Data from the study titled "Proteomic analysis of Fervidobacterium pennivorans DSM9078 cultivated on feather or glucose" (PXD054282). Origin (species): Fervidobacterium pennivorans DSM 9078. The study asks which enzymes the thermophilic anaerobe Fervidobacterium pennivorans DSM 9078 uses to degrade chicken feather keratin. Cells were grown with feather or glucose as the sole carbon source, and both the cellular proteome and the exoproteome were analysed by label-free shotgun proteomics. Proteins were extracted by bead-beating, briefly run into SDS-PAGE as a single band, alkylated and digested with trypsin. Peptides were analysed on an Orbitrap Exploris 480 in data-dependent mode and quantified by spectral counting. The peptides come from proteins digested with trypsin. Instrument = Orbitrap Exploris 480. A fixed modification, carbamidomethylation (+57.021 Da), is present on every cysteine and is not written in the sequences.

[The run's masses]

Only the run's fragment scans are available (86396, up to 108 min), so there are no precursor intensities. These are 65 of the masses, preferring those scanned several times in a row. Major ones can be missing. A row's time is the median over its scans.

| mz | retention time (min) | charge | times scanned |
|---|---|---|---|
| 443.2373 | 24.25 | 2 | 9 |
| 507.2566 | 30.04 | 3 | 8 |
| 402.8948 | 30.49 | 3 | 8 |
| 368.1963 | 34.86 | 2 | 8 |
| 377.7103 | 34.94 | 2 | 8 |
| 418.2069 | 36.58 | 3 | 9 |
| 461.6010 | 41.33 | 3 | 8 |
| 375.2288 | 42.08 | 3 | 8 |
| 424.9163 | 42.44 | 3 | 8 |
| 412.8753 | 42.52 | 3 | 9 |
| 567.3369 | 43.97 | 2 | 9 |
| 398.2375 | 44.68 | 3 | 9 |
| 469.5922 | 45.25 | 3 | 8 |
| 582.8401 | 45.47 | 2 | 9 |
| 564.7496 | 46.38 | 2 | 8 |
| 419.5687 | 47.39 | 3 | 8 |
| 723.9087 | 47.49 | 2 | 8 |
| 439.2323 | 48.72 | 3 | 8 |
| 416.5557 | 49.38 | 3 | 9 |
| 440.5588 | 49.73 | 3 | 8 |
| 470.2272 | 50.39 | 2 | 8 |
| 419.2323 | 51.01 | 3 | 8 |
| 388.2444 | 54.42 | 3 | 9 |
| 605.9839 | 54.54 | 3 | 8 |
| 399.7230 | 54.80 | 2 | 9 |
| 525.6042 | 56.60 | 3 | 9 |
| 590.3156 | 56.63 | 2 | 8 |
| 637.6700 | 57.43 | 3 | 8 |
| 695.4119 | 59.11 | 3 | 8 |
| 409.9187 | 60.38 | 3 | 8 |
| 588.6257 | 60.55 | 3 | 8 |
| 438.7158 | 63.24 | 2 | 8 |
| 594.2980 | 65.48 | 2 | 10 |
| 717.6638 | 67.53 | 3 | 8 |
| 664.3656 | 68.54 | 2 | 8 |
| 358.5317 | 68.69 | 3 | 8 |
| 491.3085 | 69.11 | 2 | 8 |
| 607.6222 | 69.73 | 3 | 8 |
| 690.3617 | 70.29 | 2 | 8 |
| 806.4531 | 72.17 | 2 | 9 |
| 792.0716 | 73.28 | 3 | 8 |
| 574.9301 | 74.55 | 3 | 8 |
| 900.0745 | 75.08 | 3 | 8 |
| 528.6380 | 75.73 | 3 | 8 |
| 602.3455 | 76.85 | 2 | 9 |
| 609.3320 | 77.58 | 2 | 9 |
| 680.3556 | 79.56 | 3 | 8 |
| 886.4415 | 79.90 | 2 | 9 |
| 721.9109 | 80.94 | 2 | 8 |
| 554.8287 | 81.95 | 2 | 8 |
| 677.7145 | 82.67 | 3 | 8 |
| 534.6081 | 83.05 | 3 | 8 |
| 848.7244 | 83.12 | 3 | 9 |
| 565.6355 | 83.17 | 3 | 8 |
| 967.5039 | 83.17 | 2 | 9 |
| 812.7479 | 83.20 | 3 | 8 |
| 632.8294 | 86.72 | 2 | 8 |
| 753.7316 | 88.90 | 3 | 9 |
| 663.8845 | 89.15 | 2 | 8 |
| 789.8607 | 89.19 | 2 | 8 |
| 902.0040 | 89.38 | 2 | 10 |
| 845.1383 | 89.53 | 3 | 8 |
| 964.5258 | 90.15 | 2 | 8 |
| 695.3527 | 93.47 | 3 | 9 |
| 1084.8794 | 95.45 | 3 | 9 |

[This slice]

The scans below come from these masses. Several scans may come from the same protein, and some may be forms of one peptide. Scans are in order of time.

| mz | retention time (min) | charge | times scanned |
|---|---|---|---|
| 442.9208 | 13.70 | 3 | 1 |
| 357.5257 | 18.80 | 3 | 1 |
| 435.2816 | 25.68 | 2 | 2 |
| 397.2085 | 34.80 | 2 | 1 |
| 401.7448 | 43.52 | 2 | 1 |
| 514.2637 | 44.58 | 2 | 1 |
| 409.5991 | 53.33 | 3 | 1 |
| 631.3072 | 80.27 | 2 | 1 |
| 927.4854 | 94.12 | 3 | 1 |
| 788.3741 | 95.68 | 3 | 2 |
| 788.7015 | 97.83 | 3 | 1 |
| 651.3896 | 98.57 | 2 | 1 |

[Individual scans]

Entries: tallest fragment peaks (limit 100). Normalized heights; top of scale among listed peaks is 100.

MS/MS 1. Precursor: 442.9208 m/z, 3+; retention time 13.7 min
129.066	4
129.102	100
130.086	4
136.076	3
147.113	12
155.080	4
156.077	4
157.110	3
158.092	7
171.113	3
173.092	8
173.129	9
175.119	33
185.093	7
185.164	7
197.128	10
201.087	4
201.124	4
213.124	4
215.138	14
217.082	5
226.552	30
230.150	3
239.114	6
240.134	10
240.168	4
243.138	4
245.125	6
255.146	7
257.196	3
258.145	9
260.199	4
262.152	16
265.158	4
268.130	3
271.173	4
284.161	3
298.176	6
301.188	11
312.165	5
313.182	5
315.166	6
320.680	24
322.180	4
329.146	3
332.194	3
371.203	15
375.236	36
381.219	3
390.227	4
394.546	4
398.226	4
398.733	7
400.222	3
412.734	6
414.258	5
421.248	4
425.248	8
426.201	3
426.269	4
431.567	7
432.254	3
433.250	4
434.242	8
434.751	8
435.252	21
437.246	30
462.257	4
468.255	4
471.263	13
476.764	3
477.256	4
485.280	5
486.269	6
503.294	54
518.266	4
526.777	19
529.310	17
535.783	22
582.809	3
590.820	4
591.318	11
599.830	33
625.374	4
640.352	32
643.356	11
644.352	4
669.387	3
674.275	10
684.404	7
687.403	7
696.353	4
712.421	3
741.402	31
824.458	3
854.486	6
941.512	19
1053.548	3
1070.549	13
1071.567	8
Match: KKESITHQISR - 0.99
Fragment matches:
129.102 → b(2)^2
503.294 → y(4)
375.236 → y(3)
175.119 → y(1)
599.830 → y(10)^2
640.352 → y(5)
741.402 → y(6)
437.246 → prec-NH3^3
320.680 → y(5)^2
535.783 → y(9)^2
526.777 → y(9)-H2O^2
941.512 → y(8)
262.152 → y(2)
371.203 → y(6)^2
215.138 → internal IT
471.263 → y(8)^2
1070.549 → y(9)
591.318 → y(10)-NH3^2
240.134 → internal KE-H2O
197.128 → internal IT-H2O
173.129 → internal SI-CO
258.145 → internal KE
158.092 → y(1)-NH3
687.403 → b(6)
245.125 → y(2)-NH3
412.734 → b(7)^2
486.269 → y(4)-NH3
854.486 → y(7)
239.114 → internal TH
217.082 → internal ES
485.280 → y(4)-H2O
312.165 → y(5)-NH3^2
240.168 → b(2)-NH3
462.257 → y(8)-H2O^2
590.820 → y(10)-H2O^2
201.124 → internal SI
468.255 → b(8)-NH3^2
824.458 → b(7)
257.196 → b(2)
157.110 → y(1)-H2O
669.387 → b(6)-H2O
230.150 → internal KE-CO
400.222 → y(10)^3
476.764 → b(8)^2

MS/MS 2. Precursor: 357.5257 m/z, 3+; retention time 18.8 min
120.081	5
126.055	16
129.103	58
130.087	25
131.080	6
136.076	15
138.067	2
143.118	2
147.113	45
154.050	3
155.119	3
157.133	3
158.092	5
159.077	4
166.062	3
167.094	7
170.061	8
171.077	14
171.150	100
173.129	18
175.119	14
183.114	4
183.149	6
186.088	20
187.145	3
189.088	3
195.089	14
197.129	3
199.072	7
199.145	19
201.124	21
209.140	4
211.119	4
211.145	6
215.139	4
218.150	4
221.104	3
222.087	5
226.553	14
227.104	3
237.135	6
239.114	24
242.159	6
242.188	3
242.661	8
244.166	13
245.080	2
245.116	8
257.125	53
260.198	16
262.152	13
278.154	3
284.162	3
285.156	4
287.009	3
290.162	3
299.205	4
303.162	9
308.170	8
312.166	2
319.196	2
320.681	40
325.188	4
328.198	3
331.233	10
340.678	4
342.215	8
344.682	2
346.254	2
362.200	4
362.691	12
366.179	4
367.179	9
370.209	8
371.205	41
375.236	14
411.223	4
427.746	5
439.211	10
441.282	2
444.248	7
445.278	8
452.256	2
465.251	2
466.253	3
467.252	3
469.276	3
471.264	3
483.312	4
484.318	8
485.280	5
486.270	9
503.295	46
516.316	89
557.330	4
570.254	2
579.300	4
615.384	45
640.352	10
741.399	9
Relative to scan 1, the neutral mass is about 256.19 Da lighter. Recurring here: scan 1's y(2), y(3), y(4), y(5), y(5)^2, y(6), y(6)^2 and y(8)^2.
Match: ESITHQISR - 0.99
Fragment matches:
503.295 → y(4)
371.205 → y(6)^2
320.681 → y(5)^2
375.236 → y(3)
175.119 → y(1)
262.152 → y(2)
362.691 → y(6)-NH3^2
640.352 → y(5)
741.399 → y(6)
486.270 → y(4)-NH3
199.072 → b(2)-H2O
485.280 → y(4)-H2O
427.746 → y(7)^2
158.092 → y(1)-NH3
362.200 → y(6)-H2O^2
189.088 → a(2)
471.264 → y(8)^2
312.166 → y(5)-NH3^2
Likely also present: VVANAIK, charge 2, m/z 357.73; its peaks: y(1) 147.113, b(2) 199.145, y(2) 260.198, y(3) 331.233, y(4) 445.278, y(5) 516.316, y(6) 615.384

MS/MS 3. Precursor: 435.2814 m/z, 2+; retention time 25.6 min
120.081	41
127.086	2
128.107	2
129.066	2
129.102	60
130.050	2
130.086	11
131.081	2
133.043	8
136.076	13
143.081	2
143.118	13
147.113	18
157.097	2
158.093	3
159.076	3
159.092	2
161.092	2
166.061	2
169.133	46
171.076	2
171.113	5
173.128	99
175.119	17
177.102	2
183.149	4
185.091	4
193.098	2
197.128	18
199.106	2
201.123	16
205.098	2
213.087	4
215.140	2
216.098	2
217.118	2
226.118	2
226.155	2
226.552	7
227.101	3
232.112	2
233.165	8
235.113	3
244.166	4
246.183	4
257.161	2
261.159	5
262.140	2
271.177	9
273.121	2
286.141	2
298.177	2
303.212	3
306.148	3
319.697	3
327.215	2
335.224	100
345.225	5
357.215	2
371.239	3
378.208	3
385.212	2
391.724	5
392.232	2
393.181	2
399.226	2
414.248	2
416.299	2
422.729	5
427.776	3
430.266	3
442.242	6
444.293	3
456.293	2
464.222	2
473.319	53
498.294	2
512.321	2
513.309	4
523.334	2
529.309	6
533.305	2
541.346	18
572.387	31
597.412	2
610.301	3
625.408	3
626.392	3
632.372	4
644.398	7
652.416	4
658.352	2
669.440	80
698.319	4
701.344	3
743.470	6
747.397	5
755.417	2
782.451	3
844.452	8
Match: SLPVGLRK - 0.99
Fragment matches:
335.224 → y(6)^2
173.128 → a(2)
669.440 → y(6)
129.102 → y(1)-H2O
473.319 → y(4)
169.133 → internal PV-CO
572.387 → y(5)
147.113 → y(1)
197.128 → internal PV
201.123 → b(2)
143.118 → internal GL-CO
130.086 → y(1)-NH3
171.113 → internal GL
652.416 → y(6)-NH3
303.212 → y(2)
456.293 → y(4)-NH3
523.334 → internal PVGLR
327.215 → internal GLR
157.097 → internal VG
416.299 → y(3)
298.177 → b(3)

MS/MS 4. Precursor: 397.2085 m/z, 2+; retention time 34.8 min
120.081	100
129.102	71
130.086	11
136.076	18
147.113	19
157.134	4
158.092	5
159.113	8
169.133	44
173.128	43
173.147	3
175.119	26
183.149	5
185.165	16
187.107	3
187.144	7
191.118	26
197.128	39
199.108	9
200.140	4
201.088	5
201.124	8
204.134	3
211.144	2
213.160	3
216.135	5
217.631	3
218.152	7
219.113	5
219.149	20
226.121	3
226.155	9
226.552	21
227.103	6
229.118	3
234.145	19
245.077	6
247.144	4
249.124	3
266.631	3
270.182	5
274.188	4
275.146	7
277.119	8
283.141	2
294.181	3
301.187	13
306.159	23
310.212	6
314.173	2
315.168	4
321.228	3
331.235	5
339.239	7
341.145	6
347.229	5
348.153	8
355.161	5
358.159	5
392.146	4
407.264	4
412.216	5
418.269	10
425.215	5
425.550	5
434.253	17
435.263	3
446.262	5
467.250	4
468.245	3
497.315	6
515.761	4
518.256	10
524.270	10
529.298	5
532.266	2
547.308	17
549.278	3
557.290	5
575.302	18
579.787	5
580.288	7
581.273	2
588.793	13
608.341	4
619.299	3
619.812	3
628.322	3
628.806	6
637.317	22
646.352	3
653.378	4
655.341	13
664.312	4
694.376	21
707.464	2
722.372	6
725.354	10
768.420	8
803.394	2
Match: AFEDLAK - 0.99
Fragment matches:
120.081 → Imm-F
129.102 → y(1)-H2O
191.118 → a(2)
147.113 → y(1)
575.302 → y(5)
130.086 → y(1)-NH3
348.153 → b(3)
201.124 → y(2)-NH3
218.152 → y(2)
722.372 → y(6)
446.262 → y(4)
358.159 → internal EDL
557.290 → y(5)-H2O
219.113 → b(2)
331.235 → y(3)
200.140 → y(2)-H2O
392.146 → internal FED

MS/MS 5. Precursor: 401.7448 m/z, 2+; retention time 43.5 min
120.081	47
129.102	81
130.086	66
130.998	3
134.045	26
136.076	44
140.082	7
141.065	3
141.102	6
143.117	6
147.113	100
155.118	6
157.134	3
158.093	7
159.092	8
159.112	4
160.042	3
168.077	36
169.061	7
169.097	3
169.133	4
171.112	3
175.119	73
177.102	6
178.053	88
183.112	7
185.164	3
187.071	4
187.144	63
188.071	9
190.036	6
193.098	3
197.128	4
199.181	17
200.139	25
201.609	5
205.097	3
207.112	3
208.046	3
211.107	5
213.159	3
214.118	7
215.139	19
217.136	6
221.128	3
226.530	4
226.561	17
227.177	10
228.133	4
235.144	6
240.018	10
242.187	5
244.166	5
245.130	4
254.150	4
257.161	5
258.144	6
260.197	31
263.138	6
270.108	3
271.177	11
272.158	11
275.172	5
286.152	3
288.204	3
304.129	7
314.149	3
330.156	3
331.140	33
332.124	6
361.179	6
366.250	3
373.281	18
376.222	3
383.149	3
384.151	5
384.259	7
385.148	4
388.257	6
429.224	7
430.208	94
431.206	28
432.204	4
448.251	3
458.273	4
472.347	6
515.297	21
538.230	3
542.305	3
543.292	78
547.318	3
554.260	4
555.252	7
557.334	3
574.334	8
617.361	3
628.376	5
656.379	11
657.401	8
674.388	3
Match: KGTQLQK - 0.45 / something else - 0.55
Fragment matches:
147.113 → y(1)
129.102 → y(1)-H2O
130.086 → y(1)-NH3
656.379 → b(6)
388.257 → y(3)
258.144 → y(2)-NH3
628.376 → a(6)
257.161 → y(2)-H2O
275.172 → y(2)
169.097 → b(2)-NH3
674.388 → y(6)
617.361 → y(5)

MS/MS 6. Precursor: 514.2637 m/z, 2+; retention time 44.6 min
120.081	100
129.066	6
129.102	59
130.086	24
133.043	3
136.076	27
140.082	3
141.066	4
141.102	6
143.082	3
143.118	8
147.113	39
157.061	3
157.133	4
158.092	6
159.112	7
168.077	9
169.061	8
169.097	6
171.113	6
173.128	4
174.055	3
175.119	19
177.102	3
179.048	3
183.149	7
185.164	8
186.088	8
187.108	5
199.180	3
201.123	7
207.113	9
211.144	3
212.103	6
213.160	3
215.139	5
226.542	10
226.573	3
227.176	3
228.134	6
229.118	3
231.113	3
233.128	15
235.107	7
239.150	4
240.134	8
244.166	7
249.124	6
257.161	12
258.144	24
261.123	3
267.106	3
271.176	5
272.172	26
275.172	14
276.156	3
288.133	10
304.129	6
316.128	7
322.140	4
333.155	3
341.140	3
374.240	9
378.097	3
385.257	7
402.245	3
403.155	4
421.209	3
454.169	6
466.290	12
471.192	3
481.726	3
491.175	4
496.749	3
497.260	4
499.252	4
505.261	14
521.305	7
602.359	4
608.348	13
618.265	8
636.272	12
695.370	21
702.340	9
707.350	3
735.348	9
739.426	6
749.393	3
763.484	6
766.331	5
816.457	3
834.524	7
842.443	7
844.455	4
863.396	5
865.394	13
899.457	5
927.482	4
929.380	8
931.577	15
Match: QGFSSFVQK - 0.99
Fragment matches:
120.081 → Imm-F
129.102 → y(1)-H2O
147.113 → y(1)
258.144 → y(2)-NH3
130.086 → y(1)-NH3
695.370 → y(6)
275.172 → y(2)
505.261 → prec-H2O^2
608.348 → y(5)
636.272 → b(6)-H2O
257.161 → y(2)-H2O
374.240 → y(3)
735.348 → b(7)-H2O
168.077 → b(2)-H2O
186.088 → b(2)
169.061 → b(2)-NH3
316.128 → b(3)-NH3
521.305 → y(4)
842.443 → y(7)
158.092 → a(2)
304.129 → internal FSS-H2O
899.457 → y(8)
863.396 → b(8)-H2O
403.155 → b(4)-NH3
322.140 → internal FSS
333.155 → b(3)
421.209 → internal SSFV

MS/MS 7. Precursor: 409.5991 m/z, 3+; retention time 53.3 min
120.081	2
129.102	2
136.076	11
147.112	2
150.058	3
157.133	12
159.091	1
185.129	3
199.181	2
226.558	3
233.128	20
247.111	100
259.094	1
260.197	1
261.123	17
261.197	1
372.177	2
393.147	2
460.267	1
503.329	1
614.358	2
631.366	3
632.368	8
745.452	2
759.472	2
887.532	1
Match: ILIQTIKELR - 0.60 / something else - 0.40
Fragment matches:
199.181 → a(2)
759.472 → y(6)
887.532 → y(7)

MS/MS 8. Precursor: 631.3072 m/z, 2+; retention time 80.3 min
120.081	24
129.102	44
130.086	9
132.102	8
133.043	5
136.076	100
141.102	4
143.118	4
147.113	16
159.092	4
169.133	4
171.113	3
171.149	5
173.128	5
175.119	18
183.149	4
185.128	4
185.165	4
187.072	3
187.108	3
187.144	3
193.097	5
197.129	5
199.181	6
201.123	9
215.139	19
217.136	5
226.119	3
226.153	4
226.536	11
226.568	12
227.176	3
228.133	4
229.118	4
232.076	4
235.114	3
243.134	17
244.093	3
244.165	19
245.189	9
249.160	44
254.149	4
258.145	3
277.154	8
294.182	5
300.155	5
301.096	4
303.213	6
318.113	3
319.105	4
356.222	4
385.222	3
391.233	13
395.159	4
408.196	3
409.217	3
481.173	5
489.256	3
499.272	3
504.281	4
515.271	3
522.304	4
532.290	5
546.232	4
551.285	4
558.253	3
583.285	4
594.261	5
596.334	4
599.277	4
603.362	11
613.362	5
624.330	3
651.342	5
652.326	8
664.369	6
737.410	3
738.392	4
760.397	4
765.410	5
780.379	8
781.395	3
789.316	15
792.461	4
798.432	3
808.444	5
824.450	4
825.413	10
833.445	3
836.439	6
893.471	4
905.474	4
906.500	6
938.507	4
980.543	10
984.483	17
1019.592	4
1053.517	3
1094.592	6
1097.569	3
Match: CASLNQDVEIL - 0.75 / something else - 0.25
Fragment matches:
789.316 → b(7)
245.189 → y(2)
132.102 → y(1)
133.043 → a(1)
319.105 → b(3)
546.232 → b(5)
232.076 → b(2)
301.096 → b(3)-H2O
356.222 → y(3)-H2O
227.176 → y(2)-H2O

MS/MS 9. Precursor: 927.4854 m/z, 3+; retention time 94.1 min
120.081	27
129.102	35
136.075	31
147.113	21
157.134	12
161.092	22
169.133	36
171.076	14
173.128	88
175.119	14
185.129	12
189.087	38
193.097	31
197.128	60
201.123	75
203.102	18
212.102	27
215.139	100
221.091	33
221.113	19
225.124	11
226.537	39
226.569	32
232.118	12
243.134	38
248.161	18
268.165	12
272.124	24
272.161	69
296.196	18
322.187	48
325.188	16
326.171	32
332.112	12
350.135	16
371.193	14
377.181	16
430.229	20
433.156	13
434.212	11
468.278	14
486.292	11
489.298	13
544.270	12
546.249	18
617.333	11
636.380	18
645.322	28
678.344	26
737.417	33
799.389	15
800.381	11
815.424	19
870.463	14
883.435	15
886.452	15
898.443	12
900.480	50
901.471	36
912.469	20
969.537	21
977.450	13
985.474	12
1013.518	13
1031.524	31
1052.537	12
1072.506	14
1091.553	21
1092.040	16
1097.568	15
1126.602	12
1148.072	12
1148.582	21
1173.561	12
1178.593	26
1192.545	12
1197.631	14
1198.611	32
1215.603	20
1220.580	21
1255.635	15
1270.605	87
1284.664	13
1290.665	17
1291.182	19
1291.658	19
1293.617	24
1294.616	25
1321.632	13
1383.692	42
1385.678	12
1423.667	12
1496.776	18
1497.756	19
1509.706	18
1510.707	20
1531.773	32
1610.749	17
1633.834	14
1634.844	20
Match: SIALTIFYTHHILPTSSFLNSDFR - 0.99
Fragment matches:
173.128 → a(2)
1270.605 → y(11)
201.123 → b(2)
272.161 → b(3)
322.187 → y(2)
1383.692 → y(12)
1198.611 → y(20)^2
136.075 → Imm-Y
120.081 → Imm-F
1148.582 → y(19)^2 iso1
1634.844 → y(14) iso1
1496.776 → y(13)
1290.665 → y(22)^2
350.135 → internal SDF
1072.506 → y(9)
175.119 → y(1)
1633.834 → y(14)
468.278 → b(5)-H2O
1284.664 → b(11)
1148.072 → y(19)^2
1173.561 → y(10)
985.474 → y(8)
898.443 → y(7)
486.292 → b(5)
Likely also present: EITSEDFMYTFQLTK, charge 2, m/z 926.94; its peaks: y(1) 147.113, b(2) 243.134, y(2) 248.161, y(6) 737.417, y(7) 900.480, y(8) 1031.524, y(9) 1178.593, y(10) 1293.617, y(13) 1610.749

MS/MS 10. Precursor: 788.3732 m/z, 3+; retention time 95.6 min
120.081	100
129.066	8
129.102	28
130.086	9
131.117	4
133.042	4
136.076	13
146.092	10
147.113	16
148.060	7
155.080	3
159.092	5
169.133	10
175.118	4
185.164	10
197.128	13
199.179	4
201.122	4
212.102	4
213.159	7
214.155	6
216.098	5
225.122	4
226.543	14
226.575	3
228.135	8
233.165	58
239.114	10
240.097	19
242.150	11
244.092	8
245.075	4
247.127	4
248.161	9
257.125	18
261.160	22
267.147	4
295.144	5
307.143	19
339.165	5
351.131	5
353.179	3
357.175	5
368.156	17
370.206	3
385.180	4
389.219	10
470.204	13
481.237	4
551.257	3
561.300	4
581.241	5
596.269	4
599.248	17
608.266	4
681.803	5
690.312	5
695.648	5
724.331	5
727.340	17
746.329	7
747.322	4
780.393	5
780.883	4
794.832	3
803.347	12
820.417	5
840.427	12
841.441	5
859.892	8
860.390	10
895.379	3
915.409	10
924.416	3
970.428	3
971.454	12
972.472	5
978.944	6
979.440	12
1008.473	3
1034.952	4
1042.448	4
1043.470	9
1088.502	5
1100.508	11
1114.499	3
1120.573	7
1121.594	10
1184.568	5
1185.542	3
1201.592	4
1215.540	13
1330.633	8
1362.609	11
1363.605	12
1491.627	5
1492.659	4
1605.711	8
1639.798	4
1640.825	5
Match: FLQQQLNEFDEMLKEYCK - 0.99
Fragment matches:
120.081 → Imm-F
233.165 → a(2)
129.102 → y(1)-H2O
261.160 → b(2)
307.143 → y(2)
257.125 → internal QQ
727.340 → y(5)
599.248 → y(4)
147.113 → y(1)
1215.540 → y(9)
470.204 → y(3)
136.076 → Imm-Y
971.454 → y(7)
1363.605 → y(10) iso1
979.440 → y(15)-NH3^2
840.427 → y(6)
803.347 → y(12)^2
1362.609 → y(10)
1100.508 → y(8)
242.150 → internal LQ
915.409 → y(14)-NH3^2
389.219 → b(3)
860.390 → y(13)^2 iso1
1043.470 → y(16)-NH3^2
130.086 → y(1)-NH3
244.092 → internal NE
859.892 → y(13)^2
1605.711 → y(12)
228.135 → internal LN
746.329 → y(11)^2
978.944 → y(15)-H2O^2
214.155 → internal LQ-CO
1491.627 → y(11)
357.175 → internal LNE
581.241 → y(4)-H2O
681.803 → y(10)^2
216.098 → internal NE-CO
339.165 → internal LNE-H2O
133.042 → Imm-C(cam)
385.180 → internal QQQ
608.266 → y(9)^2
245.075 → internal DE
370.206 → internal LQQ
794.832 → y(12)-NH3^2

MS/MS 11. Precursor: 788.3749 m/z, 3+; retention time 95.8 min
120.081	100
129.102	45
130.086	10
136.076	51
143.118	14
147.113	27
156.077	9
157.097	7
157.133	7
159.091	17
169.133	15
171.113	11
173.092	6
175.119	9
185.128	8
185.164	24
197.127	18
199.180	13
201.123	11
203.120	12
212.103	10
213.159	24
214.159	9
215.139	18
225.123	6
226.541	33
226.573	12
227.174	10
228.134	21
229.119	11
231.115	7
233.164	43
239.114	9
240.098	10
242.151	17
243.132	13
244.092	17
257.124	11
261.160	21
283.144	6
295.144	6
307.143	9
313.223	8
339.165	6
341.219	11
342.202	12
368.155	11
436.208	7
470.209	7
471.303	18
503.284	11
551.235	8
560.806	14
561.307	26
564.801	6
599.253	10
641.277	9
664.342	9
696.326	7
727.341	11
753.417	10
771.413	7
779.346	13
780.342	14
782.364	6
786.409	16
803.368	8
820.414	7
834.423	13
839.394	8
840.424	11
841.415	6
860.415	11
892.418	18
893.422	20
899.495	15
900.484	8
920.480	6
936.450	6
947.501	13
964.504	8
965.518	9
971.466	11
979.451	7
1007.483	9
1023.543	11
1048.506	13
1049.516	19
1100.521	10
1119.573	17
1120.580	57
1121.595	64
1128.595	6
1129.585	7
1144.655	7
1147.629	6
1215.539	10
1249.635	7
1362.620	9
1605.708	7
Same precursor as scan 10 and at about the same time. The peaks in common include that scan's y(4), y(5), y(6), y(7), y(8), y(9), y(10) and y(12).
Match: FLQQQLNEFDEMLKEYCK - 0.99
Fragment matches:
120.081 → Imm-F
136.076 → Imm-Y
129.102 → y(1)-H2O
233.164 → a(2)
147.113 → y(1)
261.160 → b(2)
971.466 → y(7)
840.424 → y(6)
727.341 → y(5)
1215.539 → y(9)
1100.521 → y(8)
130.086 → y(1)-NH3
599.253 → y(4)
1362.620 → y(10)
307.143 → y(2)
470.209 → y(3)
979.451 → y(15)-NH3^2
1605.708 → y(12)
782.364 → prec-H2O^3
Likely also present: AVGIVANQPNYLAGVLDIDSSDK, charge 3, m/z 787.08; its peaks: b(2) 171.113, b(3) 228.134, b(4) 341.219, y(5) 551.235, y(7) 779.346

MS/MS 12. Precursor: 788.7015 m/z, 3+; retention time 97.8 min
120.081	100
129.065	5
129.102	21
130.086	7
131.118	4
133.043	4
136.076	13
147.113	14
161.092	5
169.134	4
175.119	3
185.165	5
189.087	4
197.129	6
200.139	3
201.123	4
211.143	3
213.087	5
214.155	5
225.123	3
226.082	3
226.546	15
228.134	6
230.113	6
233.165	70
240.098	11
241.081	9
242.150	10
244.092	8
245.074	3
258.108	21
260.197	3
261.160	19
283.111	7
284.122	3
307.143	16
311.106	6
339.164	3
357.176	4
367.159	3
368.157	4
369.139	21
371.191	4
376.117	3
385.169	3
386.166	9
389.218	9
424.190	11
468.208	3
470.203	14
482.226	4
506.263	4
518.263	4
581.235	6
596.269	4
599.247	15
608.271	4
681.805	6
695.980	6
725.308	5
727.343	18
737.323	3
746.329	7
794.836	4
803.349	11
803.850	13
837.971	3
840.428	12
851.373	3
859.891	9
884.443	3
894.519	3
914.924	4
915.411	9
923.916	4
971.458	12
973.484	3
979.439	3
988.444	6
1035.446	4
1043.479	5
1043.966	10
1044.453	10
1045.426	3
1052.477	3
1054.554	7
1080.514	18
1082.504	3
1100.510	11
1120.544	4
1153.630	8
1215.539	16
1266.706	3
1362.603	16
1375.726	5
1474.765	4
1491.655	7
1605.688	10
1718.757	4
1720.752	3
Match: FLQEQLNEFDEMLKEYCK - 0.99
Fragment matches:
120.081 → Imm-F
233.165 → a(2)
129.102 → y(1)-H2O
258.108 → internal QE
261.160 → b(2)
727.343 → y(5)
307.143 → y(2)
1362.603 → y(10)
1215.539 → y(9)
599.247 → y(4)
147.113 → y(1)
470.203 → y(3)
803.850 → y(12)^2 iso1
136.076 → Imm-Y
840.428 → y(6)
971.458 → y(7)
240.098 → internal QE-H2O
803.349 → y(12)^2
1100.510 → y(8)
242.150 → internal LQ
1043.966 → y(16)-NH3^2
1605.688 → y(12)
915.411 → y(14)-NH3^2
389.218 → b(3)
859.891 → y(13)^2
386.166 → internal QEQ
244.092 → internal NE
130.086 → y(1)-NH3
1491.655 → y(11)
746.329 → y(11)^2
230.113 → internal QE-CO
988.444 → y(15)^2
228.134 → internal LN
681.805 → y(10)^2
581.235 → y(4)-H2O
214.155 → internal LQ-CO
923.916 → y(14)^2
608.271 → y(9)^2
133.043 → Imm-C(cam)
794.836 → y(12)-NH3^2
368.157 → internal QEQ-H2O
357.176 → internal LNE
518.263 → b(4)
371.191 → internal LQE
914.924 → y(14)-H2O^2
979.439 → y(15)-H2O^2
200.139 → internal LN-CO
737.323 → y(11)-H2O^2
1082.504 → y(8)-H2O
245.074 → internal DE
226.082 → internal NE-H2O
851.373 → y(13)-NH3^2
339.164 → internal LNE-H2O
1052.477 → y(16)^2
376.117 → internal DEM

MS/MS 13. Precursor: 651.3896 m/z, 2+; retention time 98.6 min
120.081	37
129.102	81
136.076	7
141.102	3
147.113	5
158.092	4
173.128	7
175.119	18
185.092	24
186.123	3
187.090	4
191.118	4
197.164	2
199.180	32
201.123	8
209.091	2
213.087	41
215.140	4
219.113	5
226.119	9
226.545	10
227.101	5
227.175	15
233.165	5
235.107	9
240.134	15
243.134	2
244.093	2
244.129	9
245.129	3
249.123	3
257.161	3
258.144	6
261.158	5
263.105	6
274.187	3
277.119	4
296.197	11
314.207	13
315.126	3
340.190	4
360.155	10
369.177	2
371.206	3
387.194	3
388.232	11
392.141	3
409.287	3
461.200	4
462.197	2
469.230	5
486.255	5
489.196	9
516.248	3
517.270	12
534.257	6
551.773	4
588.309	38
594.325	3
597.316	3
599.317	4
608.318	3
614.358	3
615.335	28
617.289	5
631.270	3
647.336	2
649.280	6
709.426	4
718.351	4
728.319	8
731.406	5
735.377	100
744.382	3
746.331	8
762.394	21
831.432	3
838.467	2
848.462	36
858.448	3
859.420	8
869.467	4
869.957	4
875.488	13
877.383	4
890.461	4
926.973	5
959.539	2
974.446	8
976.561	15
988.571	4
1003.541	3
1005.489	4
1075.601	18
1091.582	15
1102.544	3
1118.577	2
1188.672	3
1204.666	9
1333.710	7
Match: LLSLLFPELEK - 0.99
Fragment matches:
129.102 → y(1)-H2O
120.081 → Imm-F
199.180 → a(2)
615.335 → y(5)
1075.601 → y(9)
227.175 → b(2)
314.207 → b(3)
875.488 → y(7)
296.197 → b(3)-H2O
258.144 → y(2)-H2O
147.113 → y(1)
469.230 → internal PELE
988.571 → y(8)

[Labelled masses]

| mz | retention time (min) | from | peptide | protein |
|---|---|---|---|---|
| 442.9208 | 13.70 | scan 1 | KKESITHQISR | Transposase (G6HR16) |
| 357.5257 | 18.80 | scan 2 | ESITHQISR | Transposase (G6HR16) |
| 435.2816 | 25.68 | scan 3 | SLPVGLRK | Transposase (G6HR16) |
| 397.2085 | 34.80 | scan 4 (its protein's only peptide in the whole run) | AFEDLAK | DUF721 domain-containing protein (H9UCD8) (rests on one peptide) |
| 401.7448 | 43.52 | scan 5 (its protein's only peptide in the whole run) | KGTQLQK (only a guess) | peptide chain release factor N(5)-glutamine methyltransferase (H9UDB3), if the peptide is right (rests on one peptide) |
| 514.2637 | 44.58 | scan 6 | QGFSSFVQK | Transposase (G6HR16) |
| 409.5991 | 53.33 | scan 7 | ILIQTIKELR (uncertain) | Transposase (G6HR16), if the peptide is right |
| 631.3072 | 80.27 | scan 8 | CASLNQDVEIL (uncertain) | Transposase (G6HR16), if the peptide is right |
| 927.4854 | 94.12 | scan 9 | SIALTIFYTHHILPTSSFLNSDFR | Transposase (G6HR16) |
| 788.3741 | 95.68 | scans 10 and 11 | FLQQQLNEFDEMLKEYCK | Transposase (G6HR16) |
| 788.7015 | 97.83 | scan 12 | FLQEQLNEFDEMLKEYCK | Transposase (G6HR16) (or a close relative) |
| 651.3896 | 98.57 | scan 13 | LLSLLFPELEK | Transposase (G6HR16) |

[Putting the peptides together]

- Scans 1, 2, 3, 6, 9, 10, 11, 12 and 13: 8 peptides of Transposase (Ferpe_0275, G6HR16). These scans cover residues 40-48, 93-100, 110-133, 138-148, 156-166 and 243-260 of its 405 residues. 1 of the peptides could also come from a close relative. Scans 7 and 8 may belong here too.